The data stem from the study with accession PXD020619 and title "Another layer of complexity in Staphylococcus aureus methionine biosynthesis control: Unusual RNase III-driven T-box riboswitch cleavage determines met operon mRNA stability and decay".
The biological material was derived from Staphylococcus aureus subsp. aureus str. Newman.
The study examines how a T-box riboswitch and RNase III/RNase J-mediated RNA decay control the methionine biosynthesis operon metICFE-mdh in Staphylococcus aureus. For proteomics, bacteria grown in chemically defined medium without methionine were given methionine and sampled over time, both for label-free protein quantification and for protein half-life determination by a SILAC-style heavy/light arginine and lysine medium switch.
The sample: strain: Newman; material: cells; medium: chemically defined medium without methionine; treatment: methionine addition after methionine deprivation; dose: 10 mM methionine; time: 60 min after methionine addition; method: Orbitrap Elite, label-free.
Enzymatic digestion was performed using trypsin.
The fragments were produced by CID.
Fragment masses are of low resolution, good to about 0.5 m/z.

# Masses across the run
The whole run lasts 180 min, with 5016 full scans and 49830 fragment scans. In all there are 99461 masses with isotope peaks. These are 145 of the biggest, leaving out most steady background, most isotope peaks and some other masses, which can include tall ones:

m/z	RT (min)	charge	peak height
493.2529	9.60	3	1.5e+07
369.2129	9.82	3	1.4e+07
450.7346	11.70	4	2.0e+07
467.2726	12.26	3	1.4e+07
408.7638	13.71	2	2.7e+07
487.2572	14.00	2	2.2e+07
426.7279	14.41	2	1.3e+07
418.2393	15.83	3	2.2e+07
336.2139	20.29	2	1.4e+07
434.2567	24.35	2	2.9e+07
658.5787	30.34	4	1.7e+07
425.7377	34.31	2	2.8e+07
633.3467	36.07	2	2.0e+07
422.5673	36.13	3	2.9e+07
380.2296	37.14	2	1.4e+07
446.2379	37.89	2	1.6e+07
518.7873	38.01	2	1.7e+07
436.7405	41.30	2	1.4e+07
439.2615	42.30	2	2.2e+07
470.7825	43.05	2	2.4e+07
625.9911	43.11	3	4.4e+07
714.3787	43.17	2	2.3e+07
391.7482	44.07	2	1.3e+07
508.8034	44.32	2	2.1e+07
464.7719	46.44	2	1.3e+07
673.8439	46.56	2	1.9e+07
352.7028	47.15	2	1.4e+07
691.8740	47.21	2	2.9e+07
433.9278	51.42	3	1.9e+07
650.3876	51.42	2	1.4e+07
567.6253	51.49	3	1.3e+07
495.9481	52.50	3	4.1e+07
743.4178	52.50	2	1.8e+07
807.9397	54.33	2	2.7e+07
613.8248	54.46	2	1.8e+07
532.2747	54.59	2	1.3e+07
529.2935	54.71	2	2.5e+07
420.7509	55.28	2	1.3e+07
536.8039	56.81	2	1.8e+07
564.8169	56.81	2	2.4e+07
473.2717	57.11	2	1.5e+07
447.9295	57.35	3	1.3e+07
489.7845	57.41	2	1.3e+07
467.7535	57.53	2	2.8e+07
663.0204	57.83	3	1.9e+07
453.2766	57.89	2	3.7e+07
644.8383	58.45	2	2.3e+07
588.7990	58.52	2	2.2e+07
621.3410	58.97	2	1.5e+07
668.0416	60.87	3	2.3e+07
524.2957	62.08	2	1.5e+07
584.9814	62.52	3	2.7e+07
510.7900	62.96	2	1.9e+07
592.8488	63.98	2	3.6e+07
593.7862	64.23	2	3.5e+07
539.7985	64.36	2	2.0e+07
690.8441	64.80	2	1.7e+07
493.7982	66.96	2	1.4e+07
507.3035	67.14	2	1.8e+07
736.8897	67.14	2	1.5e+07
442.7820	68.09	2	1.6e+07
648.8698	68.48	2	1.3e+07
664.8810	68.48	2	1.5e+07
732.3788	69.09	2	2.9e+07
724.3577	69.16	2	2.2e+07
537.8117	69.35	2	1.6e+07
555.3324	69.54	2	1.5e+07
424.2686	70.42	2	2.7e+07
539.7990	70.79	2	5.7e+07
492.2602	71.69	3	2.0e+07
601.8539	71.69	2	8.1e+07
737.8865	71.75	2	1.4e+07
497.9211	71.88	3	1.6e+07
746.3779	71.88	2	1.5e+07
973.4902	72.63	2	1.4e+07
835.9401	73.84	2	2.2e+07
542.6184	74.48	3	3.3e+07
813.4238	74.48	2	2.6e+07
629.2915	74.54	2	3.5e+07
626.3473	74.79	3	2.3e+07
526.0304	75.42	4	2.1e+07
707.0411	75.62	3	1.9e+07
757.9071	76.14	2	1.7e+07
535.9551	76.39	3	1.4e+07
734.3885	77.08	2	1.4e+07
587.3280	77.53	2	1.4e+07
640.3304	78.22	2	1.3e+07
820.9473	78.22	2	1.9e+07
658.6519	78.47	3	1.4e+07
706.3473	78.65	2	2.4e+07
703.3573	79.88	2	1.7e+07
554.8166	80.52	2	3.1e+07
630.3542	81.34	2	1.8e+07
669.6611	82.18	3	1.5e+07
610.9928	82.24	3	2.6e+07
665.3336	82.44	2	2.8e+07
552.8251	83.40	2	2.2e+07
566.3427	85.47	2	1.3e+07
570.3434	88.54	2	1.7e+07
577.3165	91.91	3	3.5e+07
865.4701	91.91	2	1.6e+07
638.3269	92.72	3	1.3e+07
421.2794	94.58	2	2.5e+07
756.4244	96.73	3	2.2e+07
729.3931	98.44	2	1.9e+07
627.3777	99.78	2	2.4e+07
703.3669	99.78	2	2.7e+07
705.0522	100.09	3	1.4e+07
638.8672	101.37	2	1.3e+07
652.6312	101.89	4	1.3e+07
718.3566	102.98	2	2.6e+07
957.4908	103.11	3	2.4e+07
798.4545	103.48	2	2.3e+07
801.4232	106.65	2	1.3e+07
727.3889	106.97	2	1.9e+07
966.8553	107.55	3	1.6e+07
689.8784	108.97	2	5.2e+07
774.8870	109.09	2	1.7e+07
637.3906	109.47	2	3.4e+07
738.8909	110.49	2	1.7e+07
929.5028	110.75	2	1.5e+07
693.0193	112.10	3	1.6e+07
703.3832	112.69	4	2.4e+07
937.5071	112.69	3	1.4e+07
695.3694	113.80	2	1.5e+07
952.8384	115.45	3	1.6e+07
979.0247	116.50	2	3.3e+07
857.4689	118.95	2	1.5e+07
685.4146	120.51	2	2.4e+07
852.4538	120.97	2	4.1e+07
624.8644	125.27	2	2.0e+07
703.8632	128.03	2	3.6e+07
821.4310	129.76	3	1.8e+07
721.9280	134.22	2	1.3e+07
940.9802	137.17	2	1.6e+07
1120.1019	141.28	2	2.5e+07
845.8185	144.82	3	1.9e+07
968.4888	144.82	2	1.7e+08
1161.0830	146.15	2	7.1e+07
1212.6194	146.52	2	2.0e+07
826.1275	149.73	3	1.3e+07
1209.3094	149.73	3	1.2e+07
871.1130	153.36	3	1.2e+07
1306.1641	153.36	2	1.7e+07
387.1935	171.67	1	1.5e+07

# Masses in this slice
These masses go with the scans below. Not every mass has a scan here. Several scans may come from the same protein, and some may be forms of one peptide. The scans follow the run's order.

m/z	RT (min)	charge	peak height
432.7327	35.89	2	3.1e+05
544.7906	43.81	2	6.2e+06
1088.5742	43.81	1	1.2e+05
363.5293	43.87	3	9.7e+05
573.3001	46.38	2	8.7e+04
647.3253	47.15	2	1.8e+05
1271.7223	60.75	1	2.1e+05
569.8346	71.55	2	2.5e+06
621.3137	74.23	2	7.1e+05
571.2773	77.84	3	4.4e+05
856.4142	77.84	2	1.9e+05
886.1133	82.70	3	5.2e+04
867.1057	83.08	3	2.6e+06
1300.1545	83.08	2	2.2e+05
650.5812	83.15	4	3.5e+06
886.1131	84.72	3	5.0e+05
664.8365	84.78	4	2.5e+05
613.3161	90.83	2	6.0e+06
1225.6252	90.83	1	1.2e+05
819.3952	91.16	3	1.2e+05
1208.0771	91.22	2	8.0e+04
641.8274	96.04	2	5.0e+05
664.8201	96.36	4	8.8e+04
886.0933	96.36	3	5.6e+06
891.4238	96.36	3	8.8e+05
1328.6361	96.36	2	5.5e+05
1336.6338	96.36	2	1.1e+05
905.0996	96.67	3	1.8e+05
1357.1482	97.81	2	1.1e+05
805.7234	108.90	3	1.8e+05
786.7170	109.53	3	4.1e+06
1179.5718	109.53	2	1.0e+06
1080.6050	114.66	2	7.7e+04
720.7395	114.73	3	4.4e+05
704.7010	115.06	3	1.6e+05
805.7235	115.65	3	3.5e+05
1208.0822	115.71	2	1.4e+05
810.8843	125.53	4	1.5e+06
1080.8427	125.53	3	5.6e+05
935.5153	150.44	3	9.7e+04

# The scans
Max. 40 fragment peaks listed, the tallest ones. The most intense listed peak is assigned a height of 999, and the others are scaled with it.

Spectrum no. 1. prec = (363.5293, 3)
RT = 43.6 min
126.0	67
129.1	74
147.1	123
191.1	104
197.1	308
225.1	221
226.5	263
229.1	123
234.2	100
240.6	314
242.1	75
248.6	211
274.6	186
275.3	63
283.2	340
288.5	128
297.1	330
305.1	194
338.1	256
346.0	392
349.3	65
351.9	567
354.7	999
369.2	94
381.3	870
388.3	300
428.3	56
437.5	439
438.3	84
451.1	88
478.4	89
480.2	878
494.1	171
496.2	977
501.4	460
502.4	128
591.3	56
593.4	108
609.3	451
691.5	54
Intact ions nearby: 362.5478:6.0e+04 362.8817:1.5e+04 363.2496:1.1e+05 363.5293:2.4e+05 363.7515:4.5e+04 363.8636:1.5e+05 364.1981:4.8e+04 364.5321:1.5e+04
Possible peptides:
- THIQLDFSK (confidence 98%)
Source protein: Glucose-6-phosphate isomerase (pgi, A6QFH3)
Identified fragments:
mz,ion
147.1,y1
234.2,y2
381.3,y3
191.1,y3 2+
496.2,y4
248.6,y4 2+
609.3,y5
305.1,y5 2+
369.2,y6 2+
494.1,y8 2+
480.2,b4
240.6,b4 2+
593.4,b5
297.1,b5 2+
354.7,b6 2+
428.3,b7 2+
129.1,y1-H2O
591.3,y5-H2O

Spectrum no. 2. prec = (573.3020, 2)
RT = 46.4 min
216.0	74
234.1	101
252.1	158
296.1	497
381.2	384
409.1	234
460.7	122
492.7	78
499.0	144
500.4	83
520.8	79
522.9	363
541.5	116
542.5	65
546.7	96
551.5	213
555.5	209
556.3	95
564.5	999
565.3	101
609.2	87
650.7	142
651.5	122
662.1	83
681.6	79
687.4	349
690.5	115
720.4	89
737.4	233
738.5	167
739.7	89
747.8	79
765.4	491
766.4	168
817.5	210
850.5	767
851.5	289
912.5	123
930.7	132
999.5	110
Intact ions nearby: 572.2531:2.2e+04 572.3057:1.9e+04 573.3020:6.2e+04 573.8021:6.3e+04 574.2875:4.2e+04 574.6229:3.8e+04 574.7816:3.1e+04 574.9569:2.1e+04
Against scan 1, the neutral mass is about 57.02 Da heavier. Shared peaks include that scan's y2 and y5. Shifted by that mass, divided by the ion's charge: that scan's y8 2+ to 522.9.
Possible peptides:
- TH(+57.02)IQLDFSK (confidence 60%)
- (+57.02)-THIQLDFSK (confidence 10%)
Localization is not certain.
Source protein: Glucose-6-phosphate isomerase (pgi, A6QFH3), if the peptide is right
Identified fragments for the first candidate:
mz,ion
234.1,y2
609.2,y5
737.4,y6
850.5,y7
522.9,y8 2+
296.1,b2
409.1,b3
765.4,b6
912.5,b7
999.5,b8
500.4,b8 2+
216.0,y2-H2O
720.4,y6-NH3
381.2,y3 or a3
564.5,p-H2O 2+
766.4,b6 13C
851.5,y7 13C

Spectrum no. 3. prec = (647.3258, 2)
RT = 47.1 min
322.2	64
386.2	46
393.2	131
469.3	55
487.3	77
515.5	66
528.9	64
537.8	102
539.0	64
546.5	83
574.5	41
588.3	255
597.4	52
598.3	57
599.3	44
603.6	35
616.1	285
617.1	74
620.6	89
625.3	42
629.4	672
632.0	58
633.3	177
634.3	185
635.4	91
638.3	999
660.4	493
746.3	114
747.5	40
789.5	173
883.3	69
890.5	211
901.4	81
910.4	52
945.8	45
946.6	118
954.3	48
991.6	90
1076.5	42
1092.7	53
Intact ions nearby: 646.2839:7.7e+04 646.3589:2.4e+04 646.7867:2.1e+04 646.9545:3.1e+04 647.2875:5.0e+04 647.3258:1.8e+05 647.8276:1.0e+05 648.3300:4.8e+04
Possible peptides:
- (+57.02)-SGTTTEPAVAFR (confidence 55%)
Source protein: Glucose-6-phosphate isomerase (pgi, A6QFH3), if the peptide is right
Identified fragments:
mz,ion
322.2,y2
393.2,y3
660.4,y6
789.5,y7
890.5,y8
991.6,y9
1092.7,y10
634.3,b6
901.4,b9
537.8,y10-H2O 2+
386.2,b4-H2O
487.3,b5-H2O
638.3,p-H2O 2+
635.4,b6 13C

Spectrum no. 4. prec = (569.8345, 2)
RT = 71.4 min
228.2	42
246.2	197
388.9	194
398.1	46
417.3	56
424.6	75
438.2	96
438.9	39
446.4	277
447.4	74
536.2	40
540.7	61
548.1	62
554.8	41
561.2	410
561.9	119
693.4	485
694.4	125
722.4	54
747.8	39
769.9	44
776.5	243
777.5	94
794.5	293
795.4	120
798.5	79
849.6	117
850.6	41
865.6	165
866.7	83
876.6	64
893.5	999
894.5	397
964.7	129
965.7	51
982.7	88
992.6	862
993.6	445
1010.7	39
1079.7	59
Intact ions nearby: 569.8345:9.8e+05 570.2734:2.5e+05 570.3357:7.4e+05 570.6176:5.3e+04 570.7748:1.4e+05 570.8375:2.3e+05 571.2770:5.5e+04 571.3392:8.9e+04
Possible peptides:
- RFLFETVVK (confidence 99%)
Source protein: Glucose-6-phosphate isomerase (pgi, A6QFH3)
Identified fragments:
mz,ion
246.2,y2
446.4,y4
722.4,y6
982.7,y8
417.3,b3
693.4,b5
794.5,b6
893.5,b7
992.6,b8
228.2,y2-H2O
776.5,b6-H2O
388.9,b6-H2O 2+
876.6,b7-NH3
865.6,a7
964.7,y8-H2O or a8
561.2,p-H2O 2+
447.4,y4 13C
694.4,b5 13C
777.5,b6-H2O 13C
795.4,b6 13C
894.5,b7 13C
993.6,b8 13C

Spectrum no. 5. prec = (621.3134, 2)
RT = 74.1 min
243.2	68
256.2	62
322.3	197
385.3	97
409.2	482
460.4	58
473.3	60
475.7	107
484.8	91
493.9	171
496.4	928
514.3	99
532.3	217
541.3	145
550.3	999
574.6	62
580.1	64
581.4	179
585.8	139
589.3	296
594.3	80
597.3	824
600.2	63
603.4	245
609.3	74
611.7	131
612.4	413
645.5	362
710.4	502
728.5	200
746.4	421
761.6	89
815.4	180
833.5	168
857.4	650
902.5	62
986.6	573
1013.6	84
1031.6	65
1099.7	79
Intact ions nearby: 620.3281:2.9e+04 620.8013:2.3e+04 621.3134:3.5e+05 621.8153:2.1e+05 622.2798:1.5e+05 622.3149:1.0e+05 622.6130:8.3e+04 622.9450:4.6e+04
Possible peptides:
- AAIEM(+15.99)LTSSFR (confidence 99%)
Source protein: Glucose-6-phosphate isomerase (pgi, A6QFH3)
Identified fragments:
mz,ion
322.3,y2
409.2,y3
496.4,y4
597.3,y5
710.4,y6
857.4,y7
986.6,y8
493.9,y8 2+
1099.7,y9
550.3,y9 2+
585.8,y10 2+
256.2,b3
385.3,b4
532.3,b5
645.5,b6
746.4,b7
833.5,b8
484.8,y8-H2O 2+
541.3,y9-H2O 2+
514.3,b5-H2O
728.5,b7-H2O
815.4,b8-H2O
902.5,b9-H2O
612.4,p-H2O 2+

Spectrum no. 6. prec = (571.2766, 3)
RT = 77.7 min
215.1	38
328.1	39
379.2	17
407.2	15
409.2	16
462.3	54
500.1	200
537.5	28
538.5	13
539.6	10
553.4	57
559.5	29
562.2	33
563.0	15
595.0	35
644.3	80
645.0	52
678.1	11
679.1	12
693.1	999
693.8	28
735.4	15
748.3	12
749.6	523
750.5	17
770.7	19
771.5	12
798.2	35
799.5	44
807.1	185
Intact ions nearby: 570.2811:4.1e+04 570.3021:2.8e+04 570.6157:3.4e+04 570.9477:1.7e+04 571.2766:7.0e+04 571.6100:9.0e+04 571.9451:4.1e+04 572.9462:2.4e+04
Possible peptides:
- VDLPVDYDKEEFSR (confidence 99%)
Source protein: Glucose-6-phosphate isomerase (pgi, A6QFH3)
Identified fragments:
mz,ion
537.5,y8 2+
595.0,y9 2+
644.3,y10 2+
693.1,y11 2+
462.3,y11 3+
749.6,y12 2+
500.1,y12 3+
807.1,y13 2+
215.1,b2
328.1,b3

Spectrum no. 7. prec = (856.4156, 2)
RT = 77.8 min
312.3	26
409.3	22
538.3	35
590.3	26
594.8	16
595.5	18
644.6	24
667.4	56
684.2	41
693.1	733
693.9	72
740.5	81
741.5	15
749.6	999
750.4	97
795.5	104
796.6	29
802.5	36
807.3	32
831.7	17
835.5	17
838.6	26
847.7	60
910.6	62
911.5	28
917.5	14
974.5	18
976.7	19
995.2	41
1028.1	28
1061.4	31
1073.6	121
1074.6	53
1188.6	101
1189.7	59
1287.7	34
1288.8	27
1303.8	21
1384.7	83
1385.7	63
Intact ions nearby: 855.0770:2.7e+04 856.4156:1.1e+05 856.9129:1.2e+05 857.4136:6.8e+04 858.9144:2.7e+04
The same neutral mass as scan 6, in a different charge state and at about the same time. The peaks in common include that scan's y10 2+, y11 2+ and y12 2+.
Possible peptides:
- VDLPVDYDKEEFSR (confidence 99%)
Source protein: Glucose-6-phosphate isomerase (pgi, A6QFH3)
Identified fragments:
mz,ion
409.3,y3
538.3,y4
667.4,y5
795.5,y6
910.6,y7
1073.6,y8
1188.6,y9
1287.7,y10
644.6,y10 2+
1384.7,y11
693.1,y11 2+
749.6,y12 2+
802.5,b7
917.5,b8
1303.8,b11
740.5,y12-H2O 2+
847.7,p-H2O 2+
796.6,y6 13C
911.5,y7 13C
1074.6,y8 13C
1189.7,y9 13C
1288.8,y10 13C
1385.7,y11 13C

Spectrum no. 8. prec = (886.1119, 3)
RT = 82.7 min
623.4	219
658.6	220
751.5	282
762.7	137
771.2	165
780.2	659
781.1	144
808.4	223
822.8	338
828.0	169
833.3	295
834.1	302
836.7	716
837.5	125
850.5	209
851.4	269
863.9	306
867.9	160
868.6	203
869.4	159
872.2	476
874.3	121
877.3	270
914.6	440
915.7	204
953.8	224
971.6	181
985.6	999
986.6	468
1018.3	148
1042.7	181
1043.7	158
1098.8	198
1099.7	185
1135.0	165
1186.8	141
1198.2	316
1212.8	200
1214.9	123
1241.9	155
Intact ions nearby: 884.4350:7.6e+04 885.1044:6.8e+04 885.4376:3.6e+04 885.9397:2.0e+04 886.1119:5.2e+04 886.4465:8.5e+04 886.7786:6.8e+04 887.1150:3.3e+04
Possible peptides:
- (+57.02)-AREELSSDKLEENIAYQYATIR (confidence 20%)
- AREELSSDK(+57.02)LEENIAYQYATIR (confidence 20%)
- AREELSSD(+57.02)KLEENIAYQYATIR (confidence 10%)
- AREE(+57.02)LSSDKLEENIAYQYATIR (confidence 5%)
Localization is not certain.
Source protein: Glucose-6-phosphate isomerase (pgi, A6QFH3), if the peptide is right
Identified fragments for the first candidate:
mz,ion
623.4,y5
751.5,y6
914.6,y7
985.6,y8
1098.8,y9
1212.8,y10
658.6,b11 2+
780.2,b13 2+
836.7,b14 2+
872.2,b15 2+
953.8,b16 2+
1135.0,b19 2+
1241.9,b21 2+
771.2,b13-H2O 2+
1186.8,b10 or y20 2+
915.7,y7 13C
986.6,y8 13C

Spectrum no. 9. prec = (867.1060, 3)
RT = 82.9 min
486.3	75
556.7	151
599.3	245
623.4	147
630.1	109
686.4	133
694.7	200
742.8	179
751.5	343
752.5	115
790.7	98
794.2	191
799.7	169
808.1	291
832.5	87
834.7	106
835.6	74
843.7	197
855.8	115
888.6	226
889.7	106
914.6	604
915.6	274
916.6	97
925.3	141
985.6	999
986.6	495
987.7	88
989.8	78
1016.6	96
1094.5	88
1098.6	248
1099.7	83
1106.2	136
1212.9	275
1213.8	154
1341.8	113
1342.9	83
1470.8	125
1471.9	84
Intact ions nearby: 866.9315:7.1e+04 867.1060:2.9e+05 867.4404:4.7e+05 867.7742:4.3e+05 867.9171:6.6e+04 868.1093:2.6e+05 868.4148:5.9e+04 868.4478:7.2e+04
Possible peptides:
- AREELSSDKLEENIAYQYATIR (confidence 99%)
Source protein: Glucose-6-phosphate isomerase (pgi, A6QFH3)
Identified fragments:
mz,ion
623.4,y5
751.5,y6
914.6,y7
985.6,y8
1098.6,y9
1212.9,y10
1341.8,y11
1470.8,y12
486.3,b4
599.3,b5
686.4,b6
888.6,b8
1016.6,b9
630.1,b11 2+
694.7,b12 2+
808.1,b14 2+
925.3,b16 2+
1106.2,b19 2+
834.7,b15-H2O 2+
843.7,b15 2+ or y21 3+
752.5,y6 13C
889.7,b8 13C
915.6,y7 13C
986.6,y8 13C
1099.7,y9 13C
1213.8,y10 13C
1342.9,y11 13C
1471.9,y12 13C

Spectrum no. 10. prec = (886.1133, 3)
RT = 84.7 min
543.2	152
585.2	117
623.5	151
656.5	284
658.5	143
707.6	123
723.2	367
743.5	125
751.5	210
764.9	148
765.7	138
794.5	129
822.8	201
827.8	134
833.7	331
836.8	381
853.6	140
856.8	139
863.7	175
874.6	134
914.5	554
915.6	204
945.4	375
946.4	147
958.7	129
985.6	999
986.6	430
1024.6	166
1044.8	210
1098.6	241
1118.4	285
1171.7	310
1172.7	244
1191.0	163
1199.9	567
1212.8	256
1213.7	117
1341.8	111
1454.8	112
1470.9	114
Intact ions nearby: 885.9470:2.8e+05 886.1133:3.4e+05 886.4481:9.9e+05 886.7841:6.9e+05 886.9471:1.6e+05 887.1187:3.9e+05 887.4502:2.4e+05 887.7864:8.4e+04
Relative to scan 9, this peptide measures about 57.02 Da heavier. The peaks in common include that scan's y5, y6, y7, y8, y9, y10, y11 and y12. Shifted by that mass, divided by the ion's charge: scan 9's b4 to 543.2, b5 to 656.5, b6 to 743.5, b8 to 945.4, b11 2+ to 658.5.
Possible peptides:
- (+57.02)-AREELSSDKLEENIAYQYATIR (confidence 70%)
Source protein: Glucose-6-phosphate isomerase (pgi, A6QFH3), if the peptide is right
Identified fragments:
mz,ion
623.5,y5
751.5,y6
914.5,y7
985.6,y8
1098.6,y9
1212.8,y10
1341.8,y11
1470.9,y12
856.8,y14 2+
543.2,b4
656.5,b5
743.5,b6
945.4,b8
658.5,b11 2+
723.2,b12 2+
836.8,b14 2+
915.6,y7 13C
946.4,b8 13C
986.6,y8 13C
1213.7,y10 13C

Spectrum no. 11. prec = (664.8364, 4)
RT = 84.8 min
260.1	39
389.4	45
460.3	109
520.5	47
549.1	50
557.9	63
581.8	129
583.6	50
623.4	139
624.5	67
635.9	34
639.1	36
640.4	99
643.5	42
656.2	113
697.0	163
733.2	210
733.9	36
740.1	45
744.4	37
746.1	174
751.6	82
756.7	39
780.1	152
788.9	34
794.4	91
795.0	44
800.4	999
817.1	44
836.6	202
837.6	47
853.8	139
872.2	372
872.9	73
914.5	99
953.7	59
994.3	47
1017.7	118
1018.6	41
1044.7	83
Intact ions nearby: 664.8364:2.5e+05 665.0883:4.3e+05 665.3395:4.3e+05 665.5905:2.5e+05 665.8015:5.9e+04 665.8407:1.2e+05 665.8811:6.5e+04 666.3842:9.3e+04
Possible peptides:
- (+57.02)-AREELSSDKLEENIAYQYATIR (confidence 30%)
Source protein: Glucose-6-phosphate isomerase (pgi, A6QFH3), if the peptide is right
Identified fragments:
mz,ion
389.4,y3
460.3,y4
623.4,y5
751.6,y6
914.5,y7
656.2,b5
780.1,b13 2+
836.6,b14 2+
872.2,b15 2+
581.8,b15 3+
953.7,b16 2+
1017.7,b17 2+
733.2,b18 3+
624.5,y5 13C

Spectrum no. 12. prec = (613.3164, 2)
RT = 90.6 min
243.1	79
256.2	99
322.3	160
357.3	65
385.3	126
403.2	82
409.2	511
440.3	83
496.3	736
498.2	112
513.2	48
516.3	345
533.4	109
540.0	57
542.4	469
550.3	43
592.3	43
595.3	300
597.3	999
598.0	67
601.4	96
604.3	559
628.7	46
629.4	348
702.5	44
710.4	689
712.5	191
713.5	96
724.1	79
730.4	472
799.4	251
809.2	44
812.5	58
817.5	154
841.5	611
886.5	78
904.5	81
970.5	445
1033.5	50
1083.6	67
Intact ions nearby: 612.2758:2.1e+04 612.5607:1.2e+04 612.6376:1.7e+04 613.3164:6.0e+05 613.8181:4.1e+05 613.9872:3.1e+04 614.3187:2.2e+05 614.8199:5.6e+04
Against scan 5, the neutral mass is about 15.99 Da lighter. Shared peaks include scan 5's b3, b4, y2, y3, y4, y5 and y6. Shifted by that mass: scan 5's b5 to 516.3, b6 to 629.4, b7 to 730.4, b8 to 817.5, y7 to 841.5.
Possible peptides:
- AAIEMLTSSFR (confidence 99%)
Source protein: Glucose-6-phosphate isomerase (pgi, A6QFH3)
Identified fragments:
mz,ion
322.3,y2
409.2,y3
496.3,y4
597.3,y5
710.4,y6
841.5,y7
970.5,y8
1083.6,y9
542.4,y9 2+
256.2,b3
385.3,b4
516.3,b5
629.4,b6
730.4,b7
817.5,b8
904.5,b9
533.4,y9-H2O 2+
498.2,b5-H2O
712.5,b7-H2O
799.4,b8-H2O
886.5,b9-H2O
1033.5,b10-H2O
357.3,a4
601.4,a6
702.5,a7
604.3,p-H2O 2+
713.5,b7-H2O 13C

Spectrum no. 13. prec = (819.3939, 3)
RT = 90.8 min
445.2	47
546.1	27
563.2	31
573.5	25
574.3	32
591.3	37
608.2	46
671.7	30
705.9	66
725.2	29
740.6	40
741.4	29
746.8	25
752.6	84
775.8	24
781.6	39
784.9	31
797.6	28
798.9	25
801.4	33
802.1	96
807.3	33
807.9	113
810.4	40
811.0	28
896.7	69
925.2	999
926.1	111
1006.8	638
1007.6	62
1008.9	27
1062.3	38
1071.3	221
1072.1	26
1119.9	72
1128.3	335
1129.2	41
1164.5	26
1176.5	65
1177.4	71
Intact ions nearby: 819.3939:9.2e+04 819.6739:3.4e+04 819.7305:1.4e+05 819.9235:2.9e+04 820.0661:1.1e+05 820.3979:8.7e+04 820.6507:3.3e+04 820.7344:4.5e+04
Possible peptides:
- NSNEYPEIVFVGNH(+57.02)LSSTYTK (confidence 30%)
Source protein: Glucose-6-phosphate isomerase (pgi, A6QFH3), if the peptide is right
Identified fragments:
mz,ion
1164.5,y10
705.9,y12 2+
925.2,y16 2+
1006.8,y17 2+
1071.3,y18 2+
1128.3,y19 2+
752.6,y19 3+
445.2,b4
608.2,b5
591.3,b5-NH3

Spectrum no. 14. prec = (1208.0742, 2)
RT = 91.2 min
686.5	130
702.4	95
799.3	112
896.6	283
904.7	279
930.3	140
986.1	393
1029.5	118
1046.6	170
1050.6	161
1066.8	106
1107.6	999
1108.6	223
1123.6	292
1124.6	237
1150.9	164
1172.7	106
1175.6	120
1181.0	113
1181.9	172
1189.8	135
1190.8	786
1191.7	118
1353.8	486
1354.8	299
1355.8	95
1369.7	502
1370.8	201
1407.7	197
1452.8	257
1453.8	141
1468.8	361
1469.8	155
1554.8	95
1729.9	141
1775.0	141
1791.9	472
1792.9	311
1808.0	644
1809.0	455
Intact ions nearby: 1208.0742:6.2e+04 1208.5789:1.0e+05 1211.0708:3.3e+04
Possible peptides:
- NSNEYPEIVFVGNH(+15.99)LSSTYTK (confidence 70%)
Source protein: Glucose-6-phosphate isomerase (pgi, A6QFH3), if the peptide is right
Identified fragments:
mz,ion
686.5,y6
1066.8,y9
1123.6,y10
1369.7,y12
1468.8,y13
1808.0,y16
904.7,y16 2+
986.1,y17 2+
1050.6,y18 2+
1107.6,y19 2+
1046.6,b9
1729.9,b15
1029.5,b9-NH3
1175.6,b10-H2O
1124.6,y10 13C
1370.8,y12 13C
1469.8,y13 13C
1809.0,y16 13C

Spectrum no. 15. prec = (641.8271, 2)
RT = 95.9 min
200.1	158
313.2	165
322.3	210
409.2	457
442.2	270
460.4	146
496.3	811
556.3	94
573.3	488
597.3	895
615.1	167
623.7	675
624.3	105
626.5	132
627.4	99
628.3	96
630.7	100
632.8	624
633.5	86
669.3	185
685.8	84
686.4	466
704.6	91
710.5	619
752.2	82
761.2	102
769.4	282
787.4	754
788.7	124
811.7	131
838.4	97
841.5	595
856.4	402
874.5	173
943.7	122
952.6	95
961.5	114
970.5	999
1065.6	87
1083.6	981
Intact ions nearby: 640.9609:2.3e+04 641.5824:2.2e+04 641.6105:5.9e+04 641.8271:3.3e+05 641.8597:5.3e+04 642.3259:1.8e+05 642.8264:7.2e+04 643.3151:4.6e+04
Relative to scan 12, this peptide measures about 57.02 Da heavier. Recurring here: scan 12's y2, y3, y4, y5, y6, y7, y8 and y9. Shifted by that mass: scan 12's b3 to 313.2, b4 to 442.2, b5 to 573.3, b6 to 686.4, b7 to 787.4.
Possible peptides:
- (+57.02)-AAIEMLTSSFR (confidence 75%)
Source protein: Glucose-6-phosphate isomerase (pgi, A6QFH3), if the peptide is right
Identified fragments:
mz,ion
322.3,y2
409.2,y3
496.3,y4
597.3,y5
710.5,y6
841.5,y7
970.5,y8
1083.6,y9
200.1,b2
313.2,b3
442.2,b4
573.3,b5
686.4,b6
787.4,b7
874.5,b8
961.5,b9
952.6,y8-H2O
1065.6,y9-H2O
769.4,b7-H2O
856.4,b8-H2O
632.8,p-H2O 2+

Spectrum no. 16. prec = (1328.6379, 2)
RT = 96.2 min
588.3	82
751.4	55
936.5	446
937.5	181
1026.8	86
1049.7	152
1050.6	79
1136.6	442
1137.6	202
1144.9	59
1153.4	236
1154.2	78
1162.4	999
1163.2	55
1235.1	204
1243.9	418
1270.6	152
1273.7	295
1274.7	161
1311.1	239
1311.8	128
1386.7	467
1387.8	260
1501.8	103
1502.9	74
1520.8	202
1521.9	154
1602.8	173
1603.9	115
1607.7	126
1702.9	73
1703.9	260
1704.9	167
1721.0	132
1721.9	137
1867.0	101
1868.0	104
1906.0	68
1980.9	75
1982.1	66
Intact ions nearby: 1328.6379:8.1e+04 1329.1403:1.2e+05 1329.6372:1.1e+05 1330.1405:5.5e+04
Possible peptides:
- GIYPSSANYTTDLHSLGQYVQEGR (confidence 99%)
Source protein: Glucose-6-phosphate isomerase (pgi, A6QFH3)
Identified fragments:
mz,ion
588.3,y5
751.4,y6
936.5,y8
1049.7,y9
1136.6,y10
1273.7,y11
1386.7,y12
1501.8,y13
1602.8,y14
1703.9,y15
1867.0,y16
1980.9,y17
1026.8,y18 2+
1162.4,y21 2+
1243.9,y22 2+
1270.6,b12
1520.8,b14
1607.7,b15
1721.0,b16
1906.0,b18
1702.9,b16-H2O
937.5,y8 13C
1050.6,y9 13C
1274.7,y11 13C
1387.8,y12 13C
1521.9,b14 13C
1603.9,y14 13C
1704.9,y15 13C
1721.9,b16 13C
1868.0,y16 13C
1982.1,y17 13C

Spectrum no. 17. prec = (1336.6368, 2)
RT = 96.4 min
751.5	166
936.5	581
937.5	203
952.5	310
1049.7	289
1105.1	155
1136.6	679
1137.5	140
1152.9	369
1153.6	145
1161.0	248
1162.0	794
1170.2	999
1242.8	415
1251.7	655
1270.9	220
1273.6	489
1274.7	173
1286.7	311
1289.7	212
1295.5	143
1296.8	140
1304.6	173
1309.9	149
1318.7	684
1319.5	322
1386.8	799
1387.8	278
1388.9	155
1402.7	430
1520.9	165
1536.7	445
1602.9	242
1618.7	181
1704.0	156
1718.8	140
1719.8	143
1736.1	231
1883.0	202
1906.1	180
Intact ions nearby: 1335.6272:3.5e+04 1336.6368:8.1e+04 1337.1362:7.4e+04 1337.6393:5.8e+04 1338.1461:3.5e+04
Possible peptides:
- GIYP(+15.99)SSANYTTDLHSLGQYVQEGR (confidence 20%)
- GIYPSSANYTTDLH(+15.99)SLGQYVQEGR (confidence 10%)
Localization is not certain.
Source protein: Glucose-6-phosphate isomerase (pgi, A6QFH3), if the peptide is right
Identified fragments for the first candidate:
mz,ion
751.5,y6
936.5,y8
1049.7,y9
1136.6,y10
1273.6,y11
1386.8,y12
1602.9,y14
1704.0,y15
1170.2,y21 2+
1251.7,y22 2+
1286.7,b12
1536.7,b14
1242.8,y22-H2O 2+
1718.8,b16-H2O
952.5,b9-NH3 or b18-H2O 2+
937.5,y8 13C
1137.5,y10 13C
1274.7,y11 13C
1387.8,y12 13C
1719.8,b16-H2O 13C

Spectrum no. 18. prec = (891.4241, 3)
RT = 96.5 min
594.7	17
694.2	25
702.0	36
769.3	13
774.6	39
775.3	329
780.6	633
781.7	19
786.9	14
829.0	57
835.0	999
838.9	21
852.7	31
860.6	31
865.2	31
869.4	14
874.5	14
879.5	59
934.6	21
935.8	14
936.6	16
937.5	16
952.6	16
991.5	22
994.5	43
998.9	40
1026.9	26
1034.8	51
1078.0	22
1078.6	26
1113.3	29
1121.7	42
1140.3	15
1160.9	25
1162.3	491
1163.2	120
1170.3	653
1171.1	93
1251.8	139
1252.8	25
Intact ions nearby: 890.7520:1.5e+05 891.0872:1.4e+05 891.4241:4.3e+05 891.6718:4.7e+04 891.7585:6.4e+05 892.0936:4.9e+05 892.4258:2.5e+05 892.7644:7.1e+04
Possible peptides: no peptide assigned

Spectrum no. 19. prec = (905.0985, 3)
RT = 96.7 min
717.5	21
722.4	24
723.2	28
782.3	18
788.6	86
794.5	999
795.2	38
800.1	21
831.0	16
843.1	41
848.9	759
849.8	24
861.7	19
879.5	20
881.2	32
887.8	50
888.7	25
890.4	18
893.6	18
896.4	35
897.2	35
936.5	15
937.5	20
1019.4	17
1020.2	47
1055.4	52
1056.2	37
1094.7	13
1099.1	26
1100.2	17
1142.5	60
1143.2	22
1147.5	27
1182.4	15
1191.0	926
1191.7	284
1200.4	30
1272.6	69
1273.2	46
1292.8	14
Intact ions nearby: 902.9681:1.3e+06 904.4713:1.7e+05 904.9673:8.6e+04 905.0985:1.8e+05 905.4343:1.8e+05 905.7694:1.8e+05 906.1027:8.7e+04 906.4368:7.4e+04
Possible peptides:
- GIYPSSANYTTDLH(+57.02)SLGQYVQEGR (confidence 35%)
Source protein: Glucose-6-phosphate isomerase (pgi, A6QFH3), if the peptide is right
Identified fragments:
mz,ion
722.4,y12 2+
1191.0,y21 2+
794.5,y21 3+
848.9,y22 3+

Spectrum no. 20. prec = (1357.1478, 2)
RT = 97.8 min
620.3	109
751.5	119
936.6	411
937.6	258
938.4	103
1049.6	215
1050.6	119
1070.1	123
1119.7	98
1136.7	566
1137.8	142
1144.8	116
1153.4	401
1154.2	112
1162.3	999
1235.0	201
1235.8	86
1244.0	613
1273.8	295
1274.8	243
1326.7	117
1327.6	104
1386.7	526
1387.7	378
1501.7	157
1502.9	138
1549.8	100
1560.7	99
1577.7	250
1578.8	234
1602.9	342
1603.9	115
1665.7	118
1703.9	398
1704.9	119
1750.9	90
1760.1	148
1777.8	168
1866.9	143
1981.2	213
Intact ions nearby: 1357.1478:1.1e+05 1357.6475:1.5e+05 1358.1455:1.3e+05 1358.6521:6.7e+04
Possible peptides:
- (+57.02)-GIYPSSANYTTDLHSLGQYVQEGR (confidence 45%)
Source protein: Glucose-6-phosphate isomerase (pgi, A6QFH3), if the peptide is right
Identified fragments:
mz,ion
751.5,y6
936.6,y8
1049.6,y9
1136.7,y10
1273.8,y11
1386.7,y12
1501.7,y13
1602.9,y14
1703.9,y15
1866.9,y16
1981.2,y17
1070.1,y19 2+
1162.3,y21 2+
1244.0,y22 2+
1577.7,b14
1777.8,b16
1119.7,y10-NH3
1153.4,y21-H2O 2+
1560.7,b14-NH3
1549.8,a14
937.6,y8 13C
1050.6,y9 13C
1137.8,y10 13C
1274.8,y11 13C
1387.7,y12 13C
1502.9,y13 13C
1578.8,b14 13C
1603.9,y14 13C
1704.9,y15 13C

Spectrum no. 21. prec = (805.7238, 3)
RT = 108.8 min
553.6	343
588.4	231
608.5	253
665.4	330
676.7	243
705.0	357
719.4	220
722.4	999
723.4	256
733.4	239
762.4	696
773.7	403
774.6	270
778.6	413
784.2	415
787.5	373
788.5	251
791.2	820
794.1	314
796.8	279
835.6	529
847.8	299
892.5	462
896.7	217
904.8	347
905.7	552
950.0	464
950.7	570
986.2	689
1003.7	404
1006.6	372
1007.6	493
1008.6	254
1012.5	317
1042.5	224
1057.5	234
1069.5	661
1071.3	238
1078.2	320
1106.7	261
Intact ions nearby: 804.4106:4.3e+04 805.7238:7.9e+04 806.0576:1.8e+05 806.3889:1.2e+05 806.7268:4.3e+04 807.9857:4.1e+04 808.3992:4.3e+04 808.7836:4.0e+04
Possible peptides: unassigned

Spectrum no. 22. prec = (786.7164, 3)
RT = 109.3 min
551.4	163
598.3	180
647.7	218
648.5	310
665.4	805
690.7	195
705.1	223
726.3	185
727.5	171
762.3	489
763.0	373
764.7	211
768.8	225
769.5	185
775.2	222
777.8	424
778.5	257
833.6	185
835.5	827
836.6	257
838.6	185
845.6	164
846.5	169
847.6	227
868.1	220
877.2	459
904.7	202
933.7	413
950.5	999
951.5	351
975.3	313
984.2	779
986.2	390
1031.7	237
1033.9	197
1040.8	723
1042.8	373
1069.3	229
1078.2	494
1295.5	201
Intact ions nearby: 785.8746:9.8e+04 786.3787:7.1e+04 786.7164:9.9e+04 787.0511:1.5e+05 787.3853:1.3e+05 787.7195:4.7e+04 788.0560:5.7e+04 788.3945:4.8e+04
Possible peptides:
- YDITIEKDSDDLDGLNYLAGK (confidence 99%)
Source protein: Glucose-6-phosphate isomerase (pgi, A6QFH3)
Identified fragments:
mz,ion
551.4,y5
665.4,y6
778.5,y7
835.5,y8
950.5,y9
647.7,y12 2+
690.7,y13 2+
877.2,y16 2+
933.7,y17 2+
984.2,y18 2+
1040.8,y19 2+
1295.5,b11
648.5,b11 2+
705.1,b12 2+
762.3,b13 2+
847.6,b15 2+
904.7,b16 2+
986.2,b17 2+
1042.8,b18 2+
1078.2,b19 2+
868.1,y16-H2O 2+
1031.7,y19-H2O 2+
846.5,b7-NH3
838.6,b15-H2O 2+
1069.3,b19-H2O 2+
836.6,y8 13C
951.5,y9 13C

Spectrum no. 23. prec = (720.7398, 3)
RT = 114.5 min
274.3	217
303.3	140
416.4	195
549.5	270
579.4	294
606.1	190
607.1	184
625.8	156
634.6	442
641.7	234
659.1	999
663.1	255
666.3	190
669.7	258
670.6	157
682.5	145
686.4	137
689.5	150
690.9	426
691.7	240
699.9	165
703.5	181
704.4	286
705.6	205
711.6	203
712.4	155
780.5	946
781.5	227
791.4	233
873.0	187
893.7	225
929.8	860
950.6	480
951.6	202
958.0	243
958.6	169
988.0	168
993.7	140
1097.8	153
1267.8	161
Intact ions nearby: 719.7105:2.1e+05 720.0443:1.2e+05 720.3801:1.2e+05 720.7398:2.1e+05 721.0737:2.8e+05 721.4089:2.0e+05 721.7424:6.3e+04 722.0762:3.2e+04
Possible peptides:
- IKENSDVLVVIGIGGSYLGAR (confidence 99%)
Source protein: Glucose-6-phosphate isomerase (pgi, A6QFH3)
Identified fragments:
mz,ion
303.3,y3
416.4,y4
579.4,y5
666.3,y6
780.5,y8
893.7,y9
950.6,y10
1097.8,b10
549.5,b10 2+
606.1,b11 2+
1267.8,b12
634.6,b12 2+
690.9,b13 2+
791.4,b16 2+
873.0,b17 2+
929.8,b18 2+
958.0,b19 2+
993.7,b20 2+
781.5,y8 13C
951.6,y10 13C

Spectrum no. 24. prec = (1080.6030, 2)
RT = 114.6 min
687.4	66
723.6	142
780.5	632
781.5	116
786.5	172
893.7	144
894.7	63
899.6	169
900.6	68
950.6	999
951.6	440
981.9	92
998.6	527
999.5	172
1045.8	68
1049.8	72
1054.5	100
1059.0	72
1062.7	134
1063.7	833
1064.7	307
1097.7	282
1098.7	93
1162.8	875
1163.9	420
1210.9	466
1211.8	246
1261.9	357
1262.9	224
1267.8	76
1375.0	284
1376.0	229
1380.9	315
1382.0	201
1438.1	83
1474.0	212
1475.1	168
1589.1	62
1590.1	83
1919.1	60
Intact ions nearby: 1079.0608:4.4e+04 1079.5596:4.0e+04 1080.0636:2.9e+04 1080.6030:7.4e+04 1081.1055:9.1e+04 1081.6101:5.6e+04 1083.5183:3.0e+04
The same neutral mass as scan 23, at another charge and at about the same time. The peaks in common include scan 23's b10, b12, y8, y9 and y10.
Possible peptides:
- IKENSDVLVVIGIGGSYLGAR (confidence 99%)
Source protein: Glucose-6-phosphate isomerase (pgi, A6QFH3)
Identified fragments:
mz,ion
723.6,y7
780.5,y8
893.7,y9
950.6,y10
1063.7,y11
1162.8,y12
1261.9,y13
1375.0,y14
1474.0,y15
1589.1,y16
1919.1,y19
687.4,b6
786.5,b7
899.6,b8
998.6,b9
1097.7,b10
1210.9,b11
1267.8,b12
1380.9,b13
1438.1,b14
1045.8,y11-H2O
781.5,y8 13C
894.7,y9 13C
900.6,b8 13C
951.6,y10 13C
999.5,b9 13C
1064.7,y11 13C
1098.7,b10 13C
1163.9,y12 13C
1211.8,b11 13C
1262.9,y13 13C
1376.0,y14 13C
1382.0,b13 13C
1475.1,y15 13C

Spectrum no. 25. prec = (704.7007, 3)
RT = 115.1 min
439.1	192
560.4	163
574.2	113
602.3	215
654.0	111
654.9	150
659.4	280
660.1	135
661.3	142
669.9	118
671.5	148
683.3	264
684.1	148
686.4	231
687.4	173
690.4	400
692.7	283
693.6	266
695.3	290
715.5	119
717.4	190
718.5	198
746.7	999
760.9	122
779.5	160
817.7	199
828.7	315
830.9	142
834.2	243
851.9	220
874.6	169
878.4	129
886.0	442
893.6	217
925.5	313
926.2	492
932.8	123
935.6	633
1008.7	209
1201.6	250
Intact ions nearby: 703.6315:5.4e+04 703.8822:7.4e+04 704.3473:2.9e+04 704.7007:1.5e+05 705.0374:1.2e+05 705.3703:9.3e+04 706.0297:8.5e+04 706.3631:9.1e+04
Possible peptides:
- ELVDYLADK(+57.02)DFSVNVISK (confidence 40%)
- ELVDYLAD(+57.02)KDFSVNVISK (confidence 20%)
- ELVDYLADKD(+57.02)FSVNVISK (confidence 10%)
Localization is not certain.
Source protein: Glucose-6-phosphate isomerase (pgi, A6QFH3), if the peptide is right
Identified fragments for the first candidate:
mz,ion
560.4,y5
659.4,y6
746.7,y7
893.6,y8
1008.7,y9
654.9,y11 2+
690.4,y12 2+
828.7,y14 2+
886.0,y15 2+
935.6,y16 2+
834.2,b14 2+
715.5,b6-H2O
718.5,b12-H2O 2+
874.6,b15-H2O 2+

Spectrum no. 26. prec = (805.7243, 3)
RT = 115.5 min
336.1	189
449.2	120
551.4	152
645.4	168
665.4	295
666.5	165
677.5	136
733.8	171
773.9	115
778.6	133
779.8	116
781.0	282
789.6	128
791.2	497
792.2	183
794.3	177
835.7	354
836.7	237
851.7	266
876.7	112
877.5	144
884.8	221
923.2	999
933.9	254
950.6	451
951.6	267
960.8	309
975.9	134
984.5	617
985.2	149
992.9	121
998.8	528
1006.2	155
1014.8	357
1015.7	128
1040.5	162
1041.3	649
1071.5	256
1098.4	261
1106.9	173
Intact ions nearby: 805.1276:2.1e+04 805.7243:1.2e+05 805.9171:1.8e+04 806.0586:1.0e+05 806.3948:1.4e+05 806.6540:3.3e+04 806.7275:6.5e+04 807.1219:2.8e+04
Relative to scan 22, the neutral mass is about 57.02 Da heavier. Shared peaks include scan 22's y5, y6, y7, y8, y9, y17 2+, y18 2+ and y19 2+. Shifted by that mass, divided by the ion's charge: scan 22's b12 2+ to 733.8, b13 2+ to 791.2, b17 2+ to 1014.8, b19 2+ to 1106.9.
Possible peptides:
- (+57.02)-YDITIEKDSDDLDGLNYLAGK (confidence 70%)
Source protein: Glucose-6-phosphate isomerase (pgi, A6QFH3), if the peptide is right
Identified fragments:
mz,ion
551.4,y5
665.4,y6
778.6,y7
835.7,y8
950.6,y9
933.9,y17 2+
984.5,y18 2+
1040.5,y19 2+
336.1,b2
449.2,b3
733.8,b12 2+
791.2,b13 2+
1014.8,b17 2+
1106.9,b19 2+
645.4,b5-H2O
666.5,y6 13C
836.7,y8 13C
951.6,y9 13C

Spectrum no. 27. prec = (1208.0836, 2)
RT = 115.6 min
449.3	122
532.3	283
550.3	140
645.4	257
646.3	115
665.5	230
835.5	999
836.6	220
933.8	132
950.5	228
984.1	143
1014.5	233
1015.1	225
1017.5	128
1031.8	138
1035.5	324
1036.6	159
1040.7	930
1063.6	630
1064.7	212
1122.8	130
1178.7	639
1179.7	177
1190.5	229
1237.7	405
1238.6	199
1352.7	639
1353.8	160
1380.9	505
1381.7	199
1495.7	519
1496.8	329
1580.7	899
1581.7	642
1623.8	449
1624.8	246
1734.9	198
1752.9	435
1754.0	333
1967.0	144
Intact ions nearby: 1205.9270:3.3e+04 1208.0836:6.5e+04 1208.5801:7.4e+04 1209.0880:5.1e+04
Relative to scan 22, the neutral mass is about 57.03 Da heavier. Shared peaks include that scan's y6, y8, y9, y17 2+, y18 2+ and y19 2+. Shifted by that mass, divided by the ion's charge: that scan's b11 to 1352.7, b17 2+ to 1014.5.
Possible peptides:
- (+57.02)-YDITIEKDSDDLDGLNYLAGK (confidence 55%)
- YD(+57.02)ITIEKDSDDLDGLNYLAGK (confidence 15%)
Localization is not certain.
Source protein: Glucose-6-phosphate isomerase (pgi, A6QFH3), if the peptide is right
Identified fragments for the first candidate:
mz,ion
665.5,y6
835.5,y8
950.5,y9
1063.6,y10
1178.7,y11
1380.9,y13
1495.7,y14
1623.8,y15
1752.9,y16
933.8,y17 2+
1967.0,y18
984.1,y18 2+
1040.7,y19 2+
449.3,b3
550.3,b4
1035.5,b8
1237.7,b10
1352.7,b11
1580.7,b13
1014.5,b17 2+
1734.9,y16-H2O
1031.8,y19-H2O 2+
532.3,b4-H2O
645.4,b5-H2O
1017.5,b8-H2O
646.3,b5-H2O 13C
836.6,y8 13C
1036.6,b8 13C
1064.7,y10 13C
1179.7,y11 13C
1238.6,b10 13C
1353.8,b11 13C
1381.7,y13 13C
1496.8,y14 13C
1581.7,b13 13C
1624.8,y15 13C
1754.0,y16 13C

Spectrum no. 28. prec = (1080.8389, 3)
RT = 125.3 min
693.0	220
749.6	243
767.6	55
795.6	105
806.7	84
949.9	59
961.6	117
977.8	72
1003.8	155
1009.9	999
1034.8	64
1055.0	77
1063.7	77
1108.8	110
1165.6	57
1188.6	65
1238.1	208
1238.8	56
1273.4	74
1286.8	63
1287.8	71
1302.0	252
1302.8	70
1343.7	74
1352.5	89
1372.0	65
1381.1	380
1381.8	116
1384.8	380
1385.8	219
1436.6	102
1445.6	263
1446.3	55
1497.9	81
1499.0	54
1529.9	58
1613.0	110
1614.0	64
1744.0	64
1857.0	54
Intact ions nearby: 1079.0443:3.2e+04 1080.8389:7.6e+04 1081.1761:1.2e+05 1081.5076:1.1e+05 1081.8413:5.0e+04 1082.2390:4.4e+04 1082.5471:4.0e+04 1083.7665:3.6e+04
Relative to scan 7, the neutral mass is about 1528.68 Da heavier. Shared peaks include scan 7's y6, y9, y11 and y11 2+.
Possible peptides:
- TIHEGTGAGSDFLGWVDLPVDYDKEEFSR (confidence 99%)
Source protein: Glucose-6-phosphate isomerase (pgi, A6QFH3)
Identified fragments:
mz,ion
795.6,y6
1188.6,y9
1384.8,y11
693.0,y11 2+
1497.9,y12
1613.0,y13
949.9,y15 2+
1034.8,y17 2+
1165.6,y19 2+
1238.1,y21 2+
1273.4,y22 2+
1302.0,y23 2+
1381.1,y25 2+
1445.6,y26 2+
1009.9,y27 3+
767.6,b8
1286.8,b13
1529.9,b15
1744.0,b17
1857.0,b18
977.8,b19 2+
1436.6,y26-H2O 2+
1003.8,y27-H2O 3+
749.6,y12 2+ or b8-H2O
1352.5,y24 2+ or b25 2+
1385.8,y11 13C
1499.0,y12 13C
1614.0,y13 13C

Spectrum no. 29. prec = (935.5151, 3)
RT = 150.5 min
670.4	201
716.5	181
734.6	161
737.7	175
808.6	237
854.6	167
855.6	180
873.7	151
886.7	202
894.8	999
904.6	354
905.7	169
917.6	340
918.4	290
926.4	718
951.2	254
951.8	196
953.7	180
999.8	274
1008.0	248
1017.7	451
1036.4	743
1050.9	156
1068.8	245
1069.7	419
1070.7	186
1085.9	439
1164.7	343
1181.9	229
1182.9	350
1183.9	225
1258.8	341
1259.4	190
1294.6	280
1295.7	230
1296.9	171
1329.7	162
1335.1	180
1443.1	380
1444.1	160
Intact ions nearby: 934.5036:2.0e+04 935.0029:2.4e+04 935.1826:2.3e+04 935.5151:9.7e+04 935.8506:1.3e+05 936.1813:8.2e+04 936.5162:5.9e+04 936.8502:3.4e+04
Possible peptides:
- YSVLTAVGLLPIATAGINIEAM(+15.99)MIGAAK (confidence 45%)
- YSVLTAVGLLPIATAGINIEAMM(+15.99)IGAAK (confidence 40%)
Localization is not certain.
Source protein: Glucose-6-phosphate isomerase (pgi, A6QFH3)
Identified fragments for the first candidate:
mz,ion
737.7,y7
808.6,y8
1164.7,y11
894.8,y18 2+
951.2,y19 2+
1008.0,y20 2+
1036.4,y21 2+
1085.9,y22 2+
734.6,b7
904.6,b9
1017.7,b10
1258.8,b25 2+
1294.6,b26 2+
1329.7,b27 2+
716.5,b7-H2O
886.7,b9-H2O
905.7,b9 13C

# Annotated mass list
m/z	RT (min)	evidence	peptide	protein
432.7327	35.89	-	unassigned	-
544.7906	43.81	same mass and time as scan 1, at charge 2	THIQLDFSK	pgi
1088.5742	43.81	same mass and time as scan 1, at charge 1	THIQLDFSK	pgi
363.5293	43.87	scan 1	THIQLDFSK	pgi
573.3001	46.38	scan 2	TH(+57.02)IQLDFSK (uncertain)	pgi, if the peptide is right
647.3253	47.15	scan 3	(+57.02)-SGTTTEPAVAFR (uncertain)	pgi, if the peptide is right
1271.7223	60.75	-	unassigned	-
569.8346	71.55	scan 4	RFLFETVVK	pgi
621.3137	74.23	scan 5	AAIEM(+15.99)LTSSFR	pgi
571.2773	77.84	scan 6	VDLPVDYDKEEFSR	pgi
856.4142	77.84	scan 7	VDLPVDYDKEEFSR	pgi
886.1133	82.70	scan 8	(+57.02)-AREELSSDKLEENIAYQYATIR (only a guess)	pgi, if the peptide is right
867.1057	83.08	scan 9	AREELSSDKLEENIAYQYATIR	pgi
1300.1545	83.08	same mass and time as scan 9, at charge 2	AREELSSDKLEENIAYQYATIR	pgi
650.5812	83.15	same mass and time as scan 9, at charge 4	AREELSSDKLEENIAYQYATIR	pgi
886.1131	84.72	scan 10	(+57.02)-AREELSSDKLEENIAYQYATIR (uncertain)	pgi, if the peptide is right
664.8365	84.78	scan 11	(+57.02)-AREELSSDKLEENIAYQYATIR (only a guess)	pgi, if the peptide is right
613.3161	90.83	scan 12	AAIEMLTSSFR	pgi
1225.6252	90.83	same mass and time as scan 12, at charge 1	AAIEMLTSSFR	pgi
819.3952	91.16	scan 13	NSNEYPEIVFVGNH(+57.02)LSSTYTK (only a guess)	pgi, if the peptide is right
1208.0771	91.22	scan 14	NSNEYPEIVFVGNH(+15.99)LSSTYTK (uncertain)	pgi, if the peptide is right
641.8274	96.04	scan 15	(+57.02)-AAIEMLTSSFR (uncertain)	pgi, if the peptide is right
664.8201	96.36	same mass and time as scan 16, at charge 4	GIYPSSANYTTDLHSLGQYVQEGR	pgi
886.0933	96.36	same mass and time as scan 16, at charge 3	GIYPSSANYTTDLHSLGQYVQEGR	pgi
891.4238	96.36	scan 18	unassigned	-
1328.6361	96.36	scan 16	GIYPSSANYTTDLHSLGQYVQEGR	pgi
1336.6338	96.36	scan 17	GIYP(+15.99)SSANYTTDLHSLGQYVQEGR (only a guess)	pgi, if the peptide is right
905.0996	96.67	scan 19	GIYPSSANYTTDLH(+57.02)SLGQYVQEGR (only a guess)	pgi, if the peptide is right
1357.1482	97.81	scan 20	(+57.02)-GIYPSSANYTTDLHSLGQYVQEGR (only a guess)	pgi, if the peptide is right
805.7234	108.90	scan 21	unassigned	-
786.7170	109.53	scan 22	YDITIEKDSDDLDGLNYLAGK	pgi
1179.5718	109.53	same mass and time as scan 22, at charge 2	YDITIEKDSDDLDGLNYLAGK	pgi
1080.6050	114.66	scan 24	IKENSDVLVVIGIGGSYLGAR	pgi
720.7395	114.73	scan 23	IKENSDVLVVIGIGGSYLGAR	pgi
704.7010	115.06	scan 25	ELVDYLADK(+57.02)DFSVNVISK (only a guess)	pgi, if the peptide is right
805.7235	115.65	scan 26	(+57.02)-YDITIEKDSDDLDGLNYLAGK (uncertain)	pgi, if the peptide is right
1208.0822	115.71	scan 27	(+57.02)-YDITIEKDSDDLDGLNYLAGK (uncertain)	pgi, if the peptide is right
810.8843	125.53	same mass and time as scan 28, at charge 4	TIHEGTGAGSDFLGWVDLPVDYDKEEFSR	pgi
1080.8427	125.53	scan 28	TIHEGTGAGSDFLGWVDLPVDYDKEEFSR	pgi
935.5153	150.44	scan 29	YSVLTAVGLLPIATAGINIEAM(+15.99)MIGAAK (site uncertain)	pgi

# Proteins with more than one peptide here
- Scans 1, 4, 5, 6, 7, 9, 12, 16, 22, 23, 24, 28 and 29: 10 peptides of Glucose-6-phosphate isomerase (pgi, A6QFH3). These scans cover residues 2-10, 33-61, 69-100, 203-252, 293-325 and 331-351 of its 443 residues. Scans 2, 3, 8, 10, 11, 13, 14, 15, 17, 19, 20, 25, 26 and 27 may belong here too.